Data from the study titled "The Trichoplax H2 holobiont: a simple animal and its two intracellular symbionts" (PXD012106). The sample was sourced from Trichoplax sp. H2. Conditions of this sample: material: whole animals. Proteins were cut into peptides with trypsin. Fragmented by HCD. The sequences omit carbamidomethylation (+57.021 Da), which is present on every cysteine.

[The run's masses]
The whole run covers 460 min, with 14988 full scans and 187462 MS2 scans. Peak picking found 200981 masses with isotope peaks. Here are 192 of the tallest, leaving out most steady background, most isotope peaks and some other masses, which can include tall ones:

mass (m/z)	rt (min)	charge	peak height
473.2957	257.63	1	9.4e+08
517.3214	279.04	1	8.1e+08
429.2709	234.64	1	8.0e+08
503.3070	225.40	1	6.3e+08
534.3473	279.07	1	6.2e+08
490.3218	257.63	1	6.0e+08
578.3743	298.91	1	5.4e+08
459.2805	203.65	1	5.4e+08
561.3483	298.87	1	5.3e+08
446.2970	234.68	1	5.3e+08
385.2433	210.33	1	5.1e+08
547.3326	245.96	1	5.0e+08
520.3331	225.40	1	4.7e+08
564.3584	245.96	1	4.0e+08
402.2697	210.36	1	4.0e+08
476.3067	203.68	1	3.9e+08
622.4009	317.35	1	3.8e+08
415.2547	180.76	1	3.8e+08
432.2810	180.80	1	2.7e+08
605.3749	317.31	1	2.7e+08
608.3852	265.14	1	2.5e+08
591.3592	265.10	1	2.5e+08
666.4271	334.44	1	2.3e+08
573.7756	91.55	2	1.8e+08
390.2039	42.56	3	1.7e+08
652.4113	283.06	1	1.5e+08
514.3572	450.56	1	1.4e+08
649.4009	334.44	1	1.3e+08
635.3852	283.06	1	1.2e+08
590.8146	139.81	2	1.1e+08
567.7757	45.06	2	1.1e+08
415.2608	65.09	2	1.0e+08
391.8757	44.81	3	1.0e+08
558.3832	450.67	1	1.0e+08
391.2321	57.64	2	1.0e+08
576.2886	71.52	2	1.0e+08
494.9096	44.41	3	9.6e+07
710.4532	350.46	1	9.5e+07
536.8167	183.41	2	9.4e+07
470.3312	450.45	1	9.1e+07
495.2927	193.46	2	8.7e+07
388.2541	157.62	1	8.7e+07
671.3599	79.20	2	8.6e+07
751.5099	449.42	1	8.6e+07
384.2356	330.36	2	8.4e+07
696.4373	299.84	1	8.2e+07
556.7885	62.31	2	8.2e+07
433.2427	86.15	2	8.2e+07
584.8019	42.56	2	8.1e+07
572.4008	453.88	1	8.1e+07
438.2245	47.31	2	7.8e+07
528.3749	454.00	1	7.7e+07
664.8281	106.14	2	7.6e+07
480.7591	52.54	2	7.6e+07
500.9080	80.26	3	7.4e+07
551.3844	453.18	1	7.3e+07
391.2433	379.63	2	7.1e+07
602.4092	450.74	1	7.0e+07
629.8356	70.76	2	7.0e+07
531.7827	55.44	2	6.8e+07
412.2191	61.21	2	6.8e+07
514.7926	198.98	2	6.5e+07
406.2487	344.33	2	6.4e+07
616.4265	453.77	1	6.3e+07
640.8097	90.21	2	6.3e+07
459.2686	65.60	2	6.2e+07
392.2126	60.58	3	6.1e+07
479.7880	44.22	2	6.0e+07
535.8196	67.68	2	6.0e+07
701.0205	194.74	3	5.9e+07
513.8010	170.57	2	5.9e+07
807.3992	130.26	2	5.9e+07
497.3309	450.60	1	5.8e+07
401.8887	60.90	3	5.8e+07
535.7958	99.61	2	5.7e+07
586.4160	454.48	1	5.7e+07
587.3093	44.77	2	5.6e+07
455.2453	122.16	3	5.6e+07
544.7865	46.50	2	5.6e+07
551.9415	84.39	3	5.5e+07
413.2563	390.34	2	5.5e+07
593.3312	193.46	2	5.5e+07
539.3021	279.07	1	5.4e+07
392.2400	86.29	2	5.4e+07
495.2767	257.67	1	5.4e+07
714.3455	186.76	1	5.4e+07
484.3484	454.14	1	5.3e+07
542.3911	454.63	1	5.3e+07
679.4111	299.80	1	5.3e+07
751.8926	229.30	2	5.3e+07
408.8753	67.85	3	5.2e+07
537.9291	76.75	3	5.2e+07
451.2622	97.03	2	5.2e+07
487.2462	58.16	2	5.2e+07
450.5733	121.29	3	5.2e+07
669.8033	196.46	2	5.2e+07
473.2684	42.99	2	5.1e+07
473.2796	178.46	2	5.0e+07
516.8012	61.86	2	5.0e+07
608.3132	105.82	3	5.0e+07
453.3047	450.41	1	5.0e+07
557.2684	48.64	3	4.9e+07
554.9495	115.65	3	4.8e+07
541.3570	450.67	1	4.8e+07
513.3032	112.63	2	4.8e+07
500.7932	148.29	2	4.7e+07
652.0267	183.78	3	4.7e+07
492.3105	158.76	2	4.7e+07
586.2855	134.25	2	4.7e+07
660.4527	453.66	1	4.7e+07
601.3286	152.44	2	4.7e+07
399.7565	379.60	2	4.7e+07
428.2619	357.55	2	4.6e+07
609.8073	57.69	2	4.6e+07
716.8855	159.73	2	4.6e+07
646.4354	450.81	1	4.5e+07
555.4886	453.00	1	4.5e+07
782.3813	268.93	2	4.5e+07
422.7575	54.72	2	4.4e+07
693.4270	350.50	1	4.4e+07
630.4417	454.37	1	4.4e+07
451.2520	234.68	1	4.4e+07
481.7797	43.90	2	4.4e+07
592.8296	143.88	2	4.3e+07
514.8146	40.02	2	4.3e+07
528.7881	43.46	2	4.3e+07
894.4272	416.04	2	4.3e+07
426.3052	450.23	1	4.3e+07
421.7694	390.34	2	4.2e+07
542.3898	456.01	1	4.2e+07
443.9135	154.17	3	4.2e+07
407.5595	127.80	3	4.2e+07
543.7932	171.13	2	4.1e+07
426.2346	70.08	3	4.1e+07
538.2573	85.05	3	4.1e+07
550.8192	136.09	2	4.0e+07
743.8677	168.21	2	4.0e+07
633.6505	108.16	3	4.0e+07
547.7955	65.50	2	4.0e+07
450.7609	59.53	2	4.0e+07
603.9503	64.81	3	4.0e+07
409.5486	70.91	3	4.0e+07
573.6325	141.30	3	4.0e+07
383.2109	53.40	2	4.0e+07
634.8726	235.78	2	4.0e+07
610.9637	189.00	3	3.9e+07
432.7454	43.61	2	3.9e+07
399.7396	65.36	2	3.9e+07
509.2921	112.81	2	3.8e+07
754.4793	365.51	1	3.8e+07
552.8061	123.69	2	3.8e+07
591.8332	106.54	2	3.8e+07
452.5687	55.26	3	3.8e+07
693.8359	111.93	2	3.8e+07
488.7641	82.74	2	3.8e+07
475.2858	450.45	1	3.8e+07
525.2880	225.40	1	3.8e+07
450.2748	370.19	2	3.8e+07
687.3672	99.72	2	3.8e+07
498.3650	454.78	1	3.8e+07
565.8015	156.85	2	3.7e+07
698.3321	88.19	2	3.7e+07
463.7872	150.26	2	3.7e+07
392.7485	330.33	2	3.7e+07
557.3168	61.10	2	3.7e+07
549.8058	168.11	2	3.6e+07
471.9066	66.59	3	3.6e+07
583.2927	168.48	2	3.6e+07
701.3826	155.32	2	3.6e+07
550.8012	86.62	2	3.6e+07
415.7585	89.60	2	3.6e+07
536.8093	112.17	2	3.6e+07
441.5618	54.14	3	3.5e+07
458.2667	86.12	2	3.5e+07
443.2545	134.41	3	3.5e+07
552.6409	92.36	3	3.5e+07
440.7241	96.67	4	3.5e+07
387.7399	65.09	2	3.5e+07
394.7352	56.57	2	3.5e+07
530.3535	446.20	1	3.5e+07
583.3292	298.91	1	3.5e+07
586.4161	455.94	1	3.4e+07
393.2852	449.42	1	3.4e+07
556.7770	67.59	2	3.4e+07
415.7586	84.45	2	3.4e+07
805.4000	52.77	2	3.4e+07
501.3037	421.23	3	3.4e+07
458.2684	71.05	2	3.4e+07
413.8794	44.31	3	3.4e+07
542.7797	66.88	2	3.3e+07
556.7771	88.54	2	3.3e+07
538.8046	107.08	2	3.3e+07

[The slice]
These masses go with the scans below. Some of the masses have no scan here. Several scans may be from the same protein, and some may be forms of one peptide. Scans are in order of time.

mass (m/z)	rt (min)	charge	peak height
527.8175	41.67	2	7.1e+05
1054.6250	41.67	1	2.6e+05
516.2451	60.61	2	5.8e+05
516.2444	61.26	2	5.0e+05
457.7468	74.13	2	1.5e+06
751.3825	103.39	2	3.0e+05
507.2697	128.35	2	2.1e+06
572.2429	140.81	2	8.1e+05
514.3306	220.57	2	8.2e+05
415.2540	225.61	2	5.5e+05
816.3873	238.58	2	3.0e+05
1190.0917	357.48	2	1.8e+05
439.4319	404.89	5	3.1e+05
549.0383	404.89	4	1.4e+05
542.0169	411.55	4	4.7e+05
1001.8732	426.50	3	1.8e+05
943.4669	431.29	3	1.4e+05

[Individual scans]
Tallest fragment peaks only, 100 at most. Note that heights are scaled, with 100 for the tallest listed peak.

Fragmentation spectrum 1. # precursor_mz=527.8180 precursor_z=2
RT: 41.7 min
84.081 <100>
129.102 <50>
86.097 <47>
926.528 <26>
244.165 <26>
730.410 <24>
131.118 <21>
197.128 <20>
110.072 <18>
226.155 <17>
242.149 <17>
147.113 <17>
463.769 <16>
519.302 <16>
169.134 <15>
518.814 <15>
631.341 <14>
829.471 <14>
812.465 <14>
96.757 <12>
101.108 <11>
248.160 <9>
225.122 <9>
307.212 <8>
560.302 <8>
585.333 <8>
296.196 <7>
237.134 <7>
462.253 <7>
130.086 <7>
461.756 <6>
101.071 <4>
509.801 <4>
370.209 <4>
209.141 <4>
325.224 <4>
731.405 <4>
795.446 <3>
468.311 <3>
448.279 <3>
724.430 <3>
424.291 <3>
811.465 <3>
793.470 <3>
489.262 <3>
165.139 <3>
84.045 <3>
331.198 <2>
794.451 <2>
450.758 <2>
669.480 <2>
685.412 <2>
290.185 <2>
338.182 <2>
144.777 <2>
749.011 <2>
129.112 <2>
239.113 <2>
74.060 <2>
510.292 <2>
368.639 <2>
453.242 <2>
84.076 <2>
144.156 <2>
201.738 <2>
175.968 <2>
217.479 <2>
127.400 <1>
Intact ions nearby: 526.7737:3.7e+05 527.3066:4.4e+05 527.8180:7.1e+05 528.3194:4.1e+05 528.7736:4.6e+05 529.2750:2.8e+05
Likeliest peptide: KPVVAASASPK
Confidence in the match: 0.99
Source protein: DUF1279 domain-containing protein (TRIADDRAFT_30605, B3S7G3, Trichoplax adhaerens)
Peaks accounted for: y1 +K = 147.11; y2 +P = 244.17; y3 +S = 331.20; y5 +SA = 489.26; y6 +A = 560.30; y7 +A = 631.34; y8 +V = 730.41; y9 +V = 829.47; y10 +P = 926.53; y10 2+ = 463.77; b2 +KP = 226.16; b3 +V = 325.22; b4 +V = 424.29; b8 = 724.43; b9 +S = 811.47; y1-H2O = 129.10; y1-NH3 = 130.09; b3-H2O = 307.21; a1 = 101.11; parent-H2O 2+ = 518.81; parent-NH3 2+ = 519.30; internal-VAA = 242.15; internal-PVV = 296.20; imm. K-NH3 = 84.08

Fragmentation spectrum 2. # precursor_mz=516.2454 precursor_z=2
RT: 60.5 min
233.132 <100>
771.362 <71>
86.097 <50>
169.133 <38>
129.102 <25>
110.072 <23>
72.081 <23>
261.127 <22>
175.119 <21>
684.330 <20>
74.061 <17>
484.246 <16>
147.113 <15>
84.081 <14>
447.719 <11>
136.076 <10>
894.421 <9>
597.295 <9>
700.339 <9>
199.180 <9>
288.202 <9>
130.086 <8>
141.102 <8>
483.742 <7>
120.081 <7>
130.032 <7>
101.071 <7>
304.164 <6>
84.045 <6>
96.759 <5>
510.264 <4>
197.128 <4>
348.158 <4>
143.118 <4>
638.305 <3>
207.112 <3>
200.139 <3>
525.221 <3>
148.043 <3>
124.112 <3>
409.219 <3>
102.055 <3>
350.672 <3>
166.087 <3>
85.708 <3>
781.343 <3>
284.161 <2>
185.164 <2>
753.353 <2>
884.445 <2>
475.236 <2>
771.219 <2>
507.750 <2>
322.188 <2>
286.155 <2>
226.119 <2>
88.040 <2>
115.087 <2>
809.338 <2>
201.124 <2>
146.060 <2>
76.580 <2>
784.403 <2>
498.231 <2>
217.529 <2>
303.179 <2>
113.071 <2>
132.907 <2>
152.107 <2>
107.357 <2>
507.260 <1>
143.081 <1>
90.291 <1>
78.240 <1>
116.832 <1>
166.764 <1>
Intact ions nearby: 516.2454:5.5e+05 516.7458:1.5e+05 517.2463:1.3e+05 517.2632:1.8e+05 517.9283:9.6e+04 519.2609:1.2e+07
Likeliest peptide: M[Oxidation]ISSSTSFR
Confidence in the match: 0.99
Source protein: Uncharacterized protein (TRIADDRAFT_60571, B3S8K5, Trichoplax adhaerens)
Peaks accounted for: y1 +R = 175.12; y2 +F = 322.19; y3 +S = 409.22; y4 +T = 510.26; y5 +S = 597.30; y6 +S = 684.33; y7 +S = 771.36; y8 +I = 884.45; b2 +M[Oxidation]I = 261.13; b3 +S = 348.16; y7-H2O = 753.35; b2-CH4SO = 197.13; b3-CH4SO = 284.16; a2 = 233.13; parent-CH4SO 2+ = 484.25; internal-IS = 201.12; imm. T = 74.06; imm. L/I = 86.10; imm. F = 120.08

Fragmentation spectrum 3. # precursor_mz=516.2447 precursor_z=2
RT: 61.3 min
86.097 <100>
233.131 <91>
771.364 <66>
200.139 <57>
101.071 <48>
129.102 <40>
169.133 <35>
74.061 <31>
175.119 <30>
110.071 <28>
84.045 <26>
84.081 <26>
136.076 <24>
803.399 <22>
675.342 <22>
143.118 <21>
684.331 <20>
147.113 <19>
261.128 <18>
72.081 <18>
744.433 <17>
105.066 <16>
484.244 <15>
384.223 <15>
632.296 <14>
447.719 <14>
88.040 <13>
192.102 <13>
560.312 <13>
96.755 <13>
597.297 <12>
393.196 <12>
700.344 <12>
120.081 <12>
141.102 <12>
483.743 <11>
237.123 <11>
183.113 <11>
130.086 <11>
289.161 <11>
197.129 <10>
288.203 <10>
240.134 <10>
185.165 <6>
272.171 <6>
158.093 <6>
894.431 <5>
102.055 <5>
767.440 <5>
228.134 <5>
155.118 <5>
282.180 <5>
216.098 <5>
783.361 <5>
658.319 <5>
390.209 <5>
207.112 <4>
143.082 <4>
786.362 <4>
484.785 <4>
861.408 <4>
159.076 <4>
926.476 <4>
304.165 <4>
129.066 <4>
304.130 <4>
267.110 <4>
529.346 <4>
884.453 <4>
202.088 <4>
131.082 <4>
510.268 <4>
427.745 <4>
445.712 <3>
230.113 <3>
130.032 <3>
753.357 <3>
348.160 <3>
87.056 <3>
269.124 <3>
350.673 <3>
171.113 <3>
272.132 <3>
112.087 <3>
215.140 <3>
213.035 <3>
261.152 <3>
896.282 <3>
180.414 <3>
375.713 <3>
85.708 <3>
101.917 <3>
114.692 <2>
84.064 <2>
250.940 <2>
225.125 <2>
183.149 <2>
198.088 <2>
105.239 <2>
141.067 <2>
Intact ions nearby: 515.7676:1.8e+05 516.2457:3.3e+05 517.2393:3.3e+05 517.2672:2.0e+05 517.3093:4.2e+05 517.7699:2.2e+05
Same precursor as scan 2. Recurring here: scan 2's b2, b3, y1, y4, y5, y6, y7 and y8.
Likeliest peptide: M[Oxidation]ISSSTSFR
Confidence in the match: 0.99
Source protein: Uncharacterized protein (TRIADDRAFT_60571, B3S8K5, Trichoplax adhaerens)
Peaks accounted for: y1 +R = 175.12; y4 +TSF = 510.27; y5 +S = 597.30; y6 +S = 684.33; y7 +S = 771.36; y8 +I = 884.45; b2 +M[Oxidation]I = 261.13; b3 +S = 348.16; y1-NH3 = 158.09; y7-H2O = 753.36; b2-CH4SO = 197.13; a2 = 233.13; parent-CH4SO 2+ = 484.24; imm. T = 74.06; imm. L/I = 86.10; imm. R-NH3 = 112.09; imm. F = 120.08

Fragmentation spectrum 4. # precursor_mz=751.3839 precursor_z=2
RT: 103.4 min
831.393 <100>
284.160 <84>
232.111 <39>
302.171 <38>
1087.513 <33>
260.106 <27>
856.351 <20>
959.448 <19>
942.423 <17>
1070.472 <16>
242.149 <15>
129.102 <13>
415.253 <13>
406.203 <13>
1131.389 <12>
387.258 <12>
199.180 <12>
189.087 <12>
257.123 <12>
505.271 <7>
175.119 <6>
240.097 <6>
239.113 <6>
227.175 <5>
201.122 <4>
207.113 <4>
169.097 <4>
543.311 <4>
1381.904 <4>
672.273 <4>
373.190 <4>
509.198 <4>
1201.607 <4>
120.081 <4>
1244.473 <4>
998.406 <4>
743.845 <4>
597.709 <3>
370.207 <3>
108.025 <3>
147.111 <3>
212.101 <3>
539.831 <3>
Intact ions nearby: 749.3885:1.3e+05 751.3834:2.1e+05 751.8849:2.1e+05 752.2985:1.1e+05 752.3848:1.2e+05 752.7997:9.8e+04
Likeliest peptide: STLIQQPNDVSGSR
Confidence in the match: 0.99
Source protein: Daxx histone-binding domain-containing protein (TRIADDRAFT_53136, B3RNE4, Trichoplax adhaerens)
Peaks accounted for: y1 +R = 175.12; y4 +SGS = 406.20; y5 +V = 505.27; y8 +PND = 831.39; y9 +Q = 959.45; y10 +Q = 1087.51; b2 +ST = 189.09; b3 +L = 302.17; b4 +I = 415.25; b5 +Q = 543.31; y9-NH3 = 942.42; y10-NH3 = 1070.47; b3-H2O = 284.16; a4 = 387.26; internal-LI-CO = 199.18; internal-PN = 212.10; internal-LI = 227.18; internal-IQ = 242.15; internal-QQ = 257.12; internal-IQQ = 370.21

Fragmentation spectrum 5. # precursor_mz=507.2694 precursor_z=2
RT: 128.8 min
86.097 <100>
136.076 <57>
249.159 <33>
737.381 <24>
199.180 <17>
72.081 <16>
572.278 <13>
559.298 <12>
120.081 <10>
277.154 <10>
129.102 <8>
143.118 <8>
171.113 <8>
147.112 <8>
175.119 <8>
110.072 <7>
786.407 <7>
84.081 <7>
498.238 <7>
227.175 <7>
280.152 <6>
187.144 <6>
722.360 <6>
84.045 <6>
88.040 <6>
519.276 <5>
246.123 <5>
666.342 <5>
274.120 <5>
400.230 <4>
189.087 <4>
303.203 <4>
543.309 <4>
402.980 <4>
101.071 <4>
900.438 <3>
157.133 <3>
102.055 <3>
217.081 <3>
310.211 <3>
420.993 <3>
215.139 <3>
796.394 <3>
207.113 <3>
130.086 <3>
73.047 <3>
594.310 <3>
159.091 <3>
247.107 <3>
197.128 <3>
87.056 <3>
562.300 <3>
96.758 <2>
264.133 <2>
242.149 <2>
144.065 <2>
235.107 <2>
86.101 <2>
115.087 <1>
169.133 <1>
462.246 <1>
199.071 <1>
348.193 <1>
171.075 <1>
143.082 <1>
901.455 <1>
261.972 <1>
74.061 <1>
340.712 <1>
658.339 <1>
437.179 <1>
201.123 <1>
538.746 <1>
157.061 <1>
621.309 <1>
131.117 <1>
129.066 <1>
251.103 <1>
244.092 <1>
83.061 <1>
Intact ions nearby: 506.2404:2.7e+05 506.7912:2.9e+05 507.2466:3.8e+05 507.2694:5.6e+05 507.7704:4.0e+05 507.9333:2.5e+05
Likeliest peptide: LYAFSEGVK
Confidence in the match: 0.99
Source protein: UBC core domain-containing protein (TRIADDRAFT_37524, B3RUZ6, Trichoplax adhaerens)
Peaks accounted for: y1 +K = 147.11; y3 +GV = 303.20; y5 +SE = 519.28; y6 +F = 666.34; y7 +A = 737.38; y8 +Y = 900.44; b2 +LY = 277.15; b3 +A = 348.19; y1-H2O = 129.10; y1-NH3 = 130.09; a2 = 249.16; internal-SE-CO = 189.09; internal-SE-H2O = 199.07; internal-YA-CO = 207.11; internal-SE = 217.08; internal-YA = 235.11; imm. V = 72.08; imm. E-H2O = 84.05; imm. K-NH3 = 84.08; imm. L/I = 86.10; imm. E = 102.06; imm. F = 120.08; imm. Y = 136.08

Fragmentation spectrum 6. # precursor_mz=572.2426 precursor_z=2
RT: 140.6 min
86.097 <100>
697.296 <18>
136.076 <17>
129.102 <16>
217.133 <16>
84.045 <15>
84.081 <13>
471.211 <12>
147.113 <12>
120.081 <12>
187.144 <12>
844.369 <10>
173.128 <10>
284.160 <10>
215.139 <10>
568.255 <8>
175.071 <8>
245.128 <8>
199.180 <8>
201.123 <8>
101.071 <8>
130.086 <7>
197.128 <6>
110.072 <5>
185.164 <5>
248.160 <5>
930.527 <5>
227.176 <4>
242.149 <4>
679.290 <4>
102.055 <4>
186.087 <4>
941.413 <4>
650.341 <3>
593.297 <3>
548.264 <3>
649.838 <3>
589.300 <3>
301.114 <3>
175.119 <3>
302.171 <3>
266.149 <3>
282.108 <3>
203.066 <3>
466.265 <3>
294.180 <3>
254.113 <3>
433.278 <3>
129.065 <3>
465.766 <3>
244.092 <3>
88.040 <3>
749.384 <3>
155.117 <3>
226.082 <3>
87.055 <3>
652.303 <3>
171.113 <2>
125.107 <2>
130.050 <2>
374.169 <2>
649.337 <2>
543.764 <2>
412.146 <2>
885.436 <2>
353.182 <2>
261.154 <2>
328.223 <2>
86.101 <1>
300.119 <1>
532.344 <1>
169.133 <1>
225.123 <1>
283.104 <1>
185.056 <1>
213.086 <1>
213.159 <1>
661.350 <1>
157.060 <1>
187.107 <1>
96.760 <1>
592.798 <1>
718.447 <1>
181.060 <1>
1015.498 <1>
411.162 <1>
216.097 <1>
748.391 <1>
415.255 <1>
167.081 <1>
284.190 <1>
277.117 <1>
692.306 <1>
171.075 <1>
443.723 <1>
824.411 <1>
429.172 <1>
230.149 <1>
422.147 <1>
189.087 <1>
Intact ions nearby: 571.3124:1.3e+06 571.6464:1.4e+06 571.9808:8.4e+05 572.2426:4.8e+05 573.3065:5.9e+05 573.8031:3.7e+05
Likeliest peptide: DSPFEGGCFK
Confidence in the match: 0.99
Source protein: UBC core domain-containing protein (TRIADDRAFT_37524, B3RUZ6, Trichoplax adhaerens)
Peaks accounted for: y1 +K = 147.11; y2 +F = 294.18; y5 +GGC = 568.26; y6 +E = 697.30; y7 +F = 844.37; y8 +P = 941.41; y8 2+ = 471.21; b2 +DS = 203.07; b3 +P = 300.12; y1-H2O = 129.10; y1-NH3 = 130.09; y6-H2O = 679.29; b2-H2O = 185.06; b3-H2O = 282.11; b4-H2O = 429.17; a1 = 88.04; a2 = 175.07; internal-EGG-H2O = 226.08; internal-EGG = 244.09; internal-PFE = 374.17; internal-GGCF = 422.15; imm. E-H2O = 84.05; imm. K-NH3 = 84.08; imm. E = 102.06; imm. F = 120.08

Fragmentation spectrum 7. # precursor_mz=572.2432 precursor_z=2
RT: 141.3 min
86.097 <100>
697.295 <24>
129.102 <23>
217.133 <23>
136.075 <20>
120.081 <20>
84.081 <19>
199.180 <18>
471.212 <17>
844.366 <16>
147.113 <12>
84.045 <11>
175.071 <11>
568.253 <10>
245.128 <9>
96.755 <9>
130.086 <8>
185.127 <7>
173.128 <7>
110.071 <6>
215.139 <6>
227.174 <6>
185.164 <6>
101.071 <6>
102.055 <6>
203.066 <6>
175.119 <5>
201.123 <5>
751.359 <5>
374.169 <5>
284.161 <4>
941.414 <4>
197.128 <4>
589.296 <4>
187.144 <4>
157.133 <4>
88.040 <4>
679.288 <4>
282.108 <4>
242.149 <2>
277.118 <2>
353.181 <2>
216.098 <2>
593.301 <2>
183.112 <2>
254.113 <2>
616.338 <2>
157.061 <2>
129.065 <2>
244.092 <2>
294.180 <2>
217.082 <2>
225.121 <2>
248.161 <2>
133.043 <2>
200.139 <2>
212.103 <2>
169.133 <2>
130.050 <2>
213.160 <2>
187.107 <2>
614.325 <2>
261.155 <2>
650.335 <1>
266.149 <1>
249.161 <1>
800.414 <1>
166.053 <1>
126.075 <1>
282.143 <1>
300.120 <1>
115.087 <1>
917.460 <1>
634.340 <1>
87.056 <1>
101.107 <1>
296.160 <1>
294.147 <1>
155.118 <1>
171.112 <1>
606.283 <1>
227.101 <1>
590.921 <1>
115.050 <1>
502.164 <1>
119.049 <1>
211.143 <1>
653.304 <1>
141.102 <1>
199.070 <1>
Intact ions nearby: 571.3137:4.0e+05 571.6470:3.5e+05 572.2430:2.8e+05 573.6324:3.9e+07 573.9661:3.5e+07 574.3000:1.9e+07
Same precursor as scan 6. Shared peaks include scan 6's b3, y1, y2, y5, y6, y7, y8 and y8 2+.
Likeliest peptide: DSPFEGGCFK
Confidence in the match: 0.99
Source protein: UBC core domain-containing protein (TRIADDRAFT_37524, B3RUZ6, Trichoplax adhaerens)
Peaks accounted for: y1 +K = 147.11; y2 +F = 294.18; y5 +GGC = 568.25; y6 +E = 697.30; y7 +F = 844.37; y8 +P = 941.41; y8 2+ = 471.21; b2 +DS = 203.07; b3 +P = 300.12; y1-H2O = 129.10; y1-NH3 = 130.09; y6-H2O = 679.29; b3-H2O = 282.11; a1 = 88.04; a2 = 175.07; internal-EGG = 244.09; internal-PFE = 374.17; imm. E-H2O = 84.05; imm. K-NH3 = 84.08; imm. K = 101.11; imm. E = 102.06; imm. F = 120.08; imm. C(cam) = 133.04

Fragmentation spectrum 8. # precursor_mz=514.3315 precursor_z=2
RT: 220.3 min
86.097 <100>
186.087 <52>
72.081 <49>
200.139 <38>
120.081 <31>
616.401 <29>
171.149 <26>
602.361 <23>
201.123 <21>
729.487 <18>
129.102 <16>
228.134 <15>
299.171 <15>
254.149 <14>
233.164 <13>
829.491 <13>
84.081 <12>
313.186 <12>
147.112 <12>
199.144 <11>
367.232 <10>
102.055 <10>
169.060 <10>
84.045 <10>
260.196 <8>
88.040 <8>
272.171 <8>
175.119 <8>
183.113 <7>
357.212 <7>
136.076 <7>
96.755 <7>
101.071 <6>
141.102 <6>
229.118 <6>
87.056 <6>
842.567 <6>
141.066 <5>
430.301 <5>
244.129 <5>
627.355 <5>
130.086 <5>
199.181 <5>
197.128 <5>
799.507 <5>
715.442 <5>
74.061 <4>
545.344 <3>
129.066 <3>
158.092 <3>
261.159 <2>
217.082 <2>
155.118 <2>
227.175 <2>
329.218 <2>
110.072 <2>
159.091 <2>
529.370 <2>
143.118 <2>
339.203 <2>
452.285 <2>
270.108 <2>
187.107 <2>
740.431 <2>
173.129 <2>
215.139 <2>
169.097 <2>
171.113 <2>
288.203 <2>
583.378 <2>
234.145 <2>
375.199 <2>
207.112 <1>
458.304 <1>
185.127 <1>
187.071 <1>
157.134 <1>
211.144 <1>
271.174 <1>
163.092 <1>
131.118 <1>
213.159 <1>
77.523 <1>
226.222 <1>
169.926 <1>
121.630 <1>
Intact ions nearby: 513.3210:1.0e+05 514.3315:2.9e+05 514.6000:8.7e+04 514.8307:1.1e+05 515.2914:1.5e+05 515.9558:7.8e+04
Likeliest peptide: ANLLSVGLIK
Confidence in the match: 0.90
Source protein: CAAX prenyl protease (TRIADDRAFT_25296, B3RWE5, Trichoplax adhaerens)
Peaks accounted for: y1 +K = 147.11; y2 +I = 260.20; y4 +GL = 430.30; y5 +V = 529.37; y6 +S = 616.40; y7 +L = 729.49; y8 +L = 842.57; b2 +AN = 186.09; b3 +L = 299.17; y1-H2O = 129.10; y1-NH3 = 130.09; b2-NH3 = 169.06; a2 = 158.09; a3 = 271.17; internal-GL-CO = 143.12; internal-SV-H2O = 169.10; internal-GL = 171.11; internal-LS-CO = 173.13; internal-LS-H2O = 183.11; internal-SV = 187.11; internal-LL-CO = 199.18; internal-NL-CO = 200.14; internal-LS = 201.12; internal-LL = 227.18; internal-NL = 228.13; internal-SVG = 244.13; internal-LSVG = 357.21; imm. V = 72.08; imm. K-NH3 = 84.08; imm. L/I = 86.10; imm. N = 87.06

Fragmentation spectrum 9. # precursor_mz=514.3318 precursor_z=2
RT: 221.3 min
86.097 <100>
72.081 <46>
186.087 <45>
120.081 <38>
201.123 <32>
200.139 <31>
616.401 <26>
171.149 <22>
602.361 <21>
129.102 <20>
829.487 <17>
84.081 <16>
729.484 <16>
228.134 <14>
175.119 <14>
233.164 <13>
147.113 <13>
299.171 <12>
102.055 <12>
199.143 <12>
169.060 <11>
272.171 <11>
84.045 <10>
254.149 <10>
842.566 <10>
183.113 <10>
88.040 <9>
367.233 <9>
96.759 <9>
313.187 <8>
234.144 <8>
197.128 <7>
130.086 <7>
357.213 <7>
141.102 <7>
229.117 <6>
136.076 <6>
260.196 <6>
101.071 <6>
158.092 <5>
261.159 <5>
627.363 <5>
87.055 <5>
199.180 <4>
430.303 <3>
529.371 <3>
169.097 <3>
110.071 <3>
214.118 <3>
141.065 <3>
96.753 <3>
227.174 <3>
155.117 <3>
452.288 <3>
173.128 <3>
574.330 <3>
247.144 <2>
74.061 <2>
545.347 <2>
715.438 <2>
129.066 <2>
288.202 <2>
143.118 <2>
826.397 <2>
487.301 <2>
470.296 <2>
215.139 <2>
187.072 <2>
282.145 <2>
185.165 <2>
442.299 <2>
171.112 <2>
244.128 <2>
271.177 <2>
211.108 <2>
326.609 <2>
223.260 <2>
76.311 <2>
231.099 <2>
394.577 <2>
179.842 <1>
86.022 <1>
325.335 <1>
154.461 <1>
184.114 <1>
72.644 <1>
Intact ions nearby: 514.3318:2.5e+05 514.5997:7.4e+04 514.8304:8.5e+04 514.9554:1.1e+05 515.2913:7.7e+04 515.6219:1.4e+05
The same precursor as scan 8. The peaks in common include scan 8's b3, y1, y2, y4, y5, y6, y7 and y8.
Likeliest peptide: ANLLSVGLIK
Confidence in the match: 0.90
Source protein: CAAX prenyl protease (TRIADDRAFT_25296, B3RWE5, Trichoplax adhaerens)
Peaks accounted for: y1 +K = 147.11; y2 +I = 260.20; y4 +GL = 430.30; y5 +V = 529.37; y6 +S = 616.40; y7 +L = 729.48; y8 +L = 842.57; b2 +AN = 186.09; b3 +L = 299.17; y1-H2O = 129.10; y1-NH3 = 130.09; y9-NH3 2+ = 470.30; b2-NH3 = 169.06; b3-NH3 = 282.15; a2 = 158.09; a3 = 271.18; internal-SVG = 244.13; internal-LSVG = 357.21; imm. V = 72.08; imm. K-NH3 = 84.08; imm. L/I = 86.10; imm. N = 87.06

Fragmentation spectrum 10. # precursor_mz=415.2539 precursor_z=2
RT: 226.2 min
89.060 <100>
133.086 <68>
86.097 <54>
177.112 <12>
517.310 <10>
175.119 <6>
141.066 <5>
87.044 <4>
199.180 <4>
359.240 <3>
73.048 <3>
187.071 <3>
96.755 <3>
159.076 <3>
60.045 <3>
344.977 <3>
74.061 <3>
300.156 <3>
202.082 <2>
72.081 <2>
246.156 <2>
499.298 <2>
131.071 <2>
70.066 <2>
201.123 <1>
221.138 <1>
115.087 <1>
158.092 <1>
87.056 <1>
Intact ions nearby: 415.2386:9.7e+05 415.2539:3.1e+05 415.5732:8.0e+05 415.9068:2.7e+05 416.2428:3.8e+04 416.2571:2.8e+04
Likeliest peptide: SNRLIAR
Confidence in the match: 0.35
Source protein: DUF1279 domain-containing protein (TRIADDRAFT_30605, B3S7G3, Trichoplax adhaerens), if the peptide is right
Peaks accounted for: y1 +R = 175.12; y2 +A = 246.16; y3 +I = 359.24; b2 +SN = 202.08; y1-NH3 = 158.09; a1 = 60.05; imm. L/I = 86.10; imm. N = 87.06

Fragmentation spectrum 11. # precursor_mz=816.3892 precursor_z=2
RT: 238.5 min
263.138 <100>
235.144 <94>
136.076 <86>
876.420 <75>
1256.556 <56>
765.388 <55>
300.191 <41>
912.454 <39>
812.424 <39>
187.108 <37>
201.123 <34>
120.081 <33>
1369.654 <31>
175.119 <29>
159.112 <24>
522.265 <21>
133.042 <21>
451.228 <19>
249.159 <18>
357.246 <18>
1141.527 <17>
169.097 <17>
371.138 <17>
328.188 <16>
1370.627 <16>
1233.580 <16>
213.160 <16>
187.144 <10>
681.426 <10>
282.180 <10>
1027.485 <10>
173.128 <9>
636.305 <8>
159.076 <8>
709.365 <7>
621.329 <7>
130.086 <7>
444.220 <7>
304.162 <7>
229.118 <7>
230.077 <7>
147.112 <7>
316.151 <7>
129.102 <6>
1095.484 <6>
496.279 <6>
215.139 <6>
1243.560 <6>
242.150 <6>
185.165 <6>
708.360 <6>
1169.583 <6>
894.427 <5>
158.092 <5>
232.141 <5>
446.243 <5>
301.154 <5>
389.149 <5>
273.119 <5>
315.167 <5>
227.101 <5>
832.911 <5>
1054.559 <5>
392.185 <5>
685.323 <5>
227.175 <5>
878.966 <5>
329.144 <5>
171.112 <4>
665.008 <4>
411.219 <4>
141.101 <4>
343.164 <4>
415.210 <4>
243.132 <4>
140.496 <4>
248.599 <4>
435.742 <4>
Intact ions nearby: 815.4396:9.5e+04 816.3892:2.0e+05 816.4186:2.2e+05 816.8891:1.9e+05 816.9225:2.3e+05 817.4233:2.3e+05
Likeliest peptide: VYIDNDFGSVAFER
Confidence in the match: 0.99
Source protein: Uncharacterized protein (TRIADDRAFT_60571, B3S8K5, Trichoplax adhaerens)
Peaks accounted for: y1 +R = 175.12; y2 +E = 304.16; y3 +F = 451.23; y4 +A = 522.27; y5 +V = 621.33; y6 +S = 708.36; y7 +G = 765.39; y8 +F = 912.45; y9 +D = 1027.49; y10 +N = 1141.53; y11 +D = 1256.56; y12 +I = 1369.65; y12 2+ = 685.32; b2 +VY = 263.14; y1-NH3 = 158.09; a2 = 235.14; internal-SV-CO = 159.11; internal-SV-H2O = 169.10; internal-VA = 171.11; internal-SV = 187.11; internal-ID-CO = 201.12; internal-ID = 229.12; internal-DN = 230.08; internal-GSVA = 315.17; imm. F = 120.08; imm. Y = 136.08

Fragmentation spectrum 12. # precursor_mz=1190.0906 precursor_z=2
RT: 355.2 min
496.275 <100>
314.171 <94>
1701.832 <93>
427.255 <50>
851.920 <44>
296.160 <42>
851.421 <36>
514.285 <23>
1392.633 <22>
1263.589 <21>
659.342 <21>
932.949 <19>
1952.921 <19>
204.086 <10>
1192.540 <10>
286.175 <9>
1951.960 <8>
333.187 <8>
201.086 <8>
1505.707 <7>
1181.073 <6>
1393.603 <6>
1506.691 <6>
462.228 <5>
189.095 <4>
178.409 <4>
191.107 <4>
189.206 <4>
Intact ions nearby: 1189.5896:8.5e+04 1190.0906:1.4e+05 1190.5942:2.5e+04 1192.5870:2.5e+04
Likeliest peptide: no reliable match

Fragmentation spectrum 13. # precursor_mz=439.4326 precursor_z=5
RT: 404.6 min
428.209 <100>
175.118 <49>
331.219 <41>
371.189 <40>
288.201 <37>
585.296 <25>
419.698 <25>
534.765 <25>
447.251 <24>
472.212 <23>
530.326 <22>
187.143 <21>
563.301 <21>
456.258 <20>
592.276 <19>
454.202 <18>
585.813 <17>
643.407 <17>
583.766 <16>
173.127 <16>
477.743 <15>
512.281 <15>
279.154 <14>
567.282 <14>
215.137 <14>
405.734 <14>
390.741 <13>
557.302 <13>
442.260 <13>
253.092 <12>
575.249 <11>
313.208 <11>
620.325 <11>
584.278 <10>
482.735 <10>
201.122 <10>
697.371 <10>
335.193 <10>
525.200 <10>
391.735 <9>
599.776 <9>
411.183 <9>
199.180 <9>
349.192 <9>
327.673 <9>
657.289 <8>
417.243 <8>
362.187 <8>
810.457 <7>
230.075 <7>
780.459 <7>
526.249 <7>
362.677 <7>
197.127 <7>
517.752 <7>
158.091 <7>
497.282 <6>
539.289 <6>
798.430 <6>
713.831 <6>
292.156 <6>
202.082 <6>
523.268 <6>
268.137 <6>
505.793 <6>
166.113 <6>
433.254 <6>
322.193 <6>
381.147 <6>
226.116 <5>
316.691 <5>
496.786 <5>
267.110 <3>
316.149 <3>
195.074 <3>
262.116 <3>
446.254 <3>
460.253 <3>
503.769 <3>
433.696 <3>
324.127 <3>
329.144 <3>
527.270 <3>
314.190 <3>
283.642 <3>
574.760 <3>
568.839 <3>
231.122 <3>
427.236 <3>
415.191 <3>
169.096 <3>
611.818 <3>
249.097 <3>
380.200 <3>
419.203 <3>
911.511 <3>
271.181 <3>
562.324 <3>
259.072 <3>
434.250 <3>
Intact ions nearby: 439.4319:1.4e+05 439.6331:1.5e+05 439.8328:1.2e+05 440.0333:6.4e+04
Likeliest peptide: NKHFGILTVDNVNSAHDRR
Confidence in the match: 0.99
Source protein: Uncharacterized protein (TRIADDRAFT_60571, B3S8K5, Trichoplax adhaerens)
Peaks accounted for: y1 +R = 175.12; y2 +R = 331.22; y2 2+ = 166.11; y3 +D = 446.25; y4 2+ +H = 292.16; y5 2+ +A = 327.67; y6 2+ +S = 371.19; y7 2+ +N = 428.21; y8 2+ +V = 477.74; y9 2+ +N = 534.77; y10 2+ +D = 592.28; b3 +NKH = 380.20; b4 +F = 527.27; b6 +GI = 697.37; b6 2+ = 349.19; b7 +L = 810.46; b7 2+ = 405.73; b8 +T = 911.51; b8 2+ = 456.26; b9 2+ +V = 505.79; b10 2+ +D = 563.30; b11 2+ +N = 620.33; y1-NH3 = 158.09; y2-H2O = 313.21; y2-NH3 = 314.19; y6-NH3 2+ = 362.68; y7-H2O 2+ = 419.20; y7-NH3 2+ = 419.70; y9-NH3 2+ = 526.25; y10-NH3 2+ = 583.77; b2-NH3 = 226.12; b3-H2O = 362.19; b5-H2O 2+ = 283.64; b8-H2O 2+ = 447.25; b9-H2O 2+ = 496.79; b9-NH3 2+ = 497.28; b11-NH3 2+ = 611.82; internal-TV-CO = 173.13; internal-LT-CO = 187.14; internal-LT-H2O = 197.13; internal-TV = 201.12; internal-NS = 202.08; internal-LT = 215.14; internal-DN = 230.08; internal-HD = 253.09; internal-TVD = 316.15; internal-AHD = 324.13; internal-VDN = 329.14; internal-NVNS = 415.19

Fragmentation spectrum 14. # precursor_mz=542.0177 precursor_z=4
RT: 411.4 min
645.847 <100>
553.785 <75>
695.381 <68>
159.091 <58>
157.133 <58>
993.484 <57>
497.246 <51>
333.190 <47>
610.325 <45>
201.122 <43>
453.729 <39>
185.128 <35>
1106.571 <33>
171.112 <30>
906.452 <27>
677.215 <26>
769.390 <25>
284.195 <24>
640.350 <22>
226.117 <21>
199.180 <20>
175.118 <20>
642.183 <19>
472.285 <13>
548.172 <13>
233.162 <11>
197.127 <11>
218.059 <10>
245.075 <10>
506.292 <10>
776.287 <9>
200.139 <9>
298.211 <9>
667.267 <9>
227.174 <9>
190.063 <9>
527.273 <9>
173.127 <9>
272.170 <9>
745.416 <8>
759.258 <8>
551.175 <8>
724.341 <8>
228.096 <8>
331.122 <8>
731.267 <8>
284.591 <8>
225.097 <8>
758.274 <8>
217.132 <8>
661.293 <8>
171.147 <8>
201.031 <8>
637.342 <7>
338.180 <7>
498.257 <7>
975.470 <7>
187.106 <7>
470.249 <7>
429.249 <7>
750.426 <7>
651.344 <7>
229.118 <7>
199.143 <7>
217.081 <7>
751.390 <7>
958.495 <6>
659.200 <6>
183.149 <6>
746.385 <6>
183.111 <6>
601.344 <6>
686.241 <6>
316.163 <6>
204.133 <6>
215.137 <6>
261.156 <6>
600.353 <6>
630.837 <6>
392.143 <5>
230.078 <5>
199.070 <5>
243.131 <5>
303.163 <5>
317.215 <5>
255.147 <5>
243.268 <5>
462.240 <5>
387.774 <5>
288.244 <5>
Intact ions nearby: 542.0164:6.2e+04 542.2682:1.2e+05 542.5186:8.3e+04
Likeliest peptide: GCTNDEVVAILSHELGHWK
Confidence in the match: 0.99
Source protein: CAAX prenyl protease (TRIADDRAFT_25296, B3RWE5, Trichoplax adhaerens)
Peaks accounted for: y2 +WK = 333.19; y3 +H = 470.25; y4 +G = 527.27; y5 +L = 640.35; y6 +E = 769.39; y7 +H = 906.45; y7 2+ = 453.73; y8 +S = 993.48; y8 2+ = 497.25; y9 +L = 1106.57; y9 2+ = 553.79; y10 2+ +I = 610.33; y11 2+ +A = 645.85; y12 2+ +V = 695.38; b2 +GC = 218.06; b5 +TND = 548.17; b6 +E = 677.22; b7 +V = 776.29; y2-NH3 = 316.16; y6-H2O = 751.39; y8-H2O = 975.47; y11-NH3 2+ = 637.34; b6-H2O = 659.20; b7-H2O = 758.27; b7-NH3 = 759.26; a2 = 190.06; internal-AI-CO = 157.13; internal-VA = 171.11; internal-VV-CO = 171.15; internal-LS-CO = 173.13; internal-LS-H2O = 183.11; internal-AI = 185.13; internal-VV = 199.14; internal-IL-CO = 199.18; internal-LS = 201.12; internal-EL-CO = 215.14; internal-DE-CO = 217.08; internal-SH = 225.10; internal-IL = 227.17; internal-EV = 229.12; internal-EL = 243.13; internal-DE = 245.08; internal-VAI = 284.20; internal-AIL = 298.21; internal-TND = 331.12; internal-LSH = 338.18; imm. W = 159.09

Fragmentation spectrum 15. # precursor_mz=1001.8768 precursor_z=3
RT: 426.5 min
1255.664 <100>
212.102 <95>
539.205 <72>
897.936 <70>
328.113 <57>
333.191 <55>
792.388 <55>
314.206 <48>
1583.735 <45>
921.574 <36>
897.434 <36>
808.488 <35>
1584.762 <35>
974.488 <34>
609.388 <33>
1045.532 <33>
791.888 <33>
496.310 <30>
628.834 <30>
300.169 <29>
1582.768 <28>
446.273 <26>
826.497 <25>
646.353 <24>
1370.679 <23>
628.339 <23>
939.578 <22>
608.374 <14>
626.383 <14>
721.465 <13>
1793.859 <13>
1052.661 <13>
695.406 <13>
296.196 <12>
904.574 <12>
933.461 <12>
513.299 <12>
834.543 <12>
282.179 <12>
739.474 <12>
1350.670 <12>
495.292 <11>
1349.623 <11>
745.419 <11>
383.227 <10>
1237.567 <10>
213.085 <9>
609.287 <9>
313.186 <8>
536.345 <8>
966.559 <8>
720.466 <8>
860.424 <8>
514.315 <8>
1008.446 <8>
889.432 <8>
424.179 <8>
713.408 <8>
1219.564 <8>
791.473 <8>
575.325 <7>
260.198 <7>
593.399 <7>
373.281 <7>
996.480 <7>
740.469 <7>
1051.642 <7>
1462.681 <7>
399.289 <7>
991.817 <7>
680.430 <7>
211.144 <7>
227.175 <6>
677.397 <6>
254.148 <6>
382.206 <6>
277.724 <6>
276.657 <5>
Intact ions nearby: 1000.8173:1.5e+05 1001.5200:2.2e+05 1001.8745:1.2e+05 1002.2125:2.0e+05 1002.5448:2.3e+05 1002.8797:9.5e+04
Likeliest peptide: TVLLSIQALLSAPNPDDPLANDVAELWK
Confidence in the match: 0.99
Source protein: UBC core domain-containing protein (TRIADDRAFT_37524, B3RUZ6, Trichoplax adhaerens)
Peaks accounted for: y2 +WK = 333.19; y3 +L = 446.27; y5 +AE = 646.35; y6 +V = 745.42; y8 +ND = 974.49; y9 +A = 1045.53; y11 +PL = 1255.66; y11 2+ = 628.34; y12 +D = 1370.68; y14 +PD = 1582.77; y14 2+ = 791.89; y16 +PN = 1793.86; y16 2+ = 897.43; b3 +TVL = 314.21; b5 +LS = 514.32; b8 +IQA = 826.50; b9 +L = 939.58; b10 +L = 1052.66; b3-H2O = 296.20; b5-H2O = 496.31; b6-H2O = 609.39; b8-H2O = 808.49; b9-H2O = 921.57; internal-PL = 211.14; internal-PN = 212.10; internal-PD = 213.09; internal-LL = 227.18; internal-PLA = 282.18; internal-LW = 300.17; internal-IQA = 313.19; internal-PDD = 328.11; internal-PNPD = 424.18; internal-PNPDD = 539.21; internal-PDDPLA = 609.29; y14 2+ M+1 = 792.39; y16 2+ M+1 = 897.94

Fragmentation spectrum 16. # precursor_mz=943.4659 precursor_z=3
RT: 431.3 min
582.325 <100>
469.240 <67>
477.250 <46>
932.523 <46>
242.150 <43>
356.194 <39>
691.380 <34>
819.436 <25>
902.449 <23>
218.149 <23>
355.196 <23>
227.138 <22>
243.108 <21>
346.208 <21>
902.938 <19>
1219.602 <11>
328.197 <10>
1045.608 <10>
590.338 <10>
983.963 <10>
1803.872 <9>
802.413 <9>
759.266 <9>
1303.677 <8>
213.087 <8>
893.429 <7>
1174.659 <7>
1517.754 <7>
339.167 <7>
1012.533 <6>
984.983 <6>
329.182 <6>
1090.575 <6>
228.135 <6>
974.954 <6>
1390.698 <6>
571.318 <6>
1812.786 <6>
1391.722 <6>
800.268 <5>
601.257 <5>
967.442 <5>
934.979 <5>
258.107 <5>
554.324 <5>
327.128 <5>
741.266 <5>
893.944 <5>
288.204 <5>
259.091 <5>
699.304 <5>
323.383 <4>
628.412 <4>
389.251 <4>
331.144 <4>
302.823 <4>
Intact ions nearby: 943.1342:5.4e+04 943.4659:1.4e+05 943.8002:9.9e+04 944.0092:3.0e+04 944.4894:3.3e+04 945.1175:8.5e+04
Likeliest peptide: no peptide assigned

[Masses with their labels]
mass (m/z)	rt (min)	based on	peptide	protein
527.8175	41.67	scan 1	KPVVAASASPK	DUF1279 domain-containing protein (B3S7G3)
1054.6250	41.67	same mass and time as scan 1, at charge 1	KPVVAASASPK	DUF1279 domain-containing protein (B3S7G3)
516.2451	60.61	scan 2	M[Oxidation]ISSSTSFR	Uncharacterized protein (B3S8K5)
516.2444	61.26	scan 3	M[Oxidation]ISSSTSFR	Uncharacterized protein (B3S8K5)
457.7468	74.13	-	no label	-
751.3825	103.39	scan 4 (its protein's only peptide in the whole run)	STLIQQPNDVSGSR	Daxx histone-binding domain-containing protein (B3RNE4) (rests on one peptide)
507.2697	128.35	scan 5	LYAFSEGVK	UBC core domain-containing protein (B3RUZ6)
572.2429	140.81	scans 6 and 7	DSPFEGGCFK	UBC core domain-containing protein (B3RUZ6)
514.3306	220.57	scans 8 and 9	ANLLSVGLIK	CAAX prenyl protease (B3RWE5)
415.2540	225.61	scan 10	SNRLIAR (only a guess)	DUF1279 domain-containing protein (B3S7G3), if the peptide is right
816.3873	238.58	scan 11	VYIDNDFGSVAFER	Uncharacterized protein (B3S8K5)
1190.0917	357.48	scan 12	no label	-
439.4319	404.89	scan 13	NKHFGILTVDNVNSAHDRR	Uncharacterized protein (B3S8K5)
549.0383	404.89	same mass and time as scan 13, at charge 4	NKHFGILTVDNVNSAHDRR	Uncharacterized protein (B3S8K5)
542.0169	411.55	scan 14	GCTNDEVVAILSHELGHWK	CAAX prenyl protease (B3RWE5)
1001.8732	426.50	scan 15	TVLLSIQALLSAPNPDDPLANDVAELWK	UBC core domain-containing protein (B3RUZ6)
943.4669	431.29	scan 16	no label	-

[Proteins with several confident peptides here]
- Scans 2, 3, 11 and 13: 3 peptides of Uncharacterized protein (TRIADDRAFT_60571, B3S8K5, Trichoplax adhaerens). These scans cover residues 53-71 and 233-255 of its 1055 residues.
- Scans 5, 6, 7 and 15: 3 peptides of UBC core domain-containing protein (TRIADDRAFT_37524, B3RUZ6, Trichoplax adhaerens). These scans cover residues 45-54, 104-131 and 147-155 of its 156 residues.
- Scans 8, 9 and 14: 2 peptides of CAAX prenyl protease (TRIADDRAFT_25296, B3RWE5, Trichoplax adhaerens). These scans cover residues 328-346 and 432-441 of its 481 residues.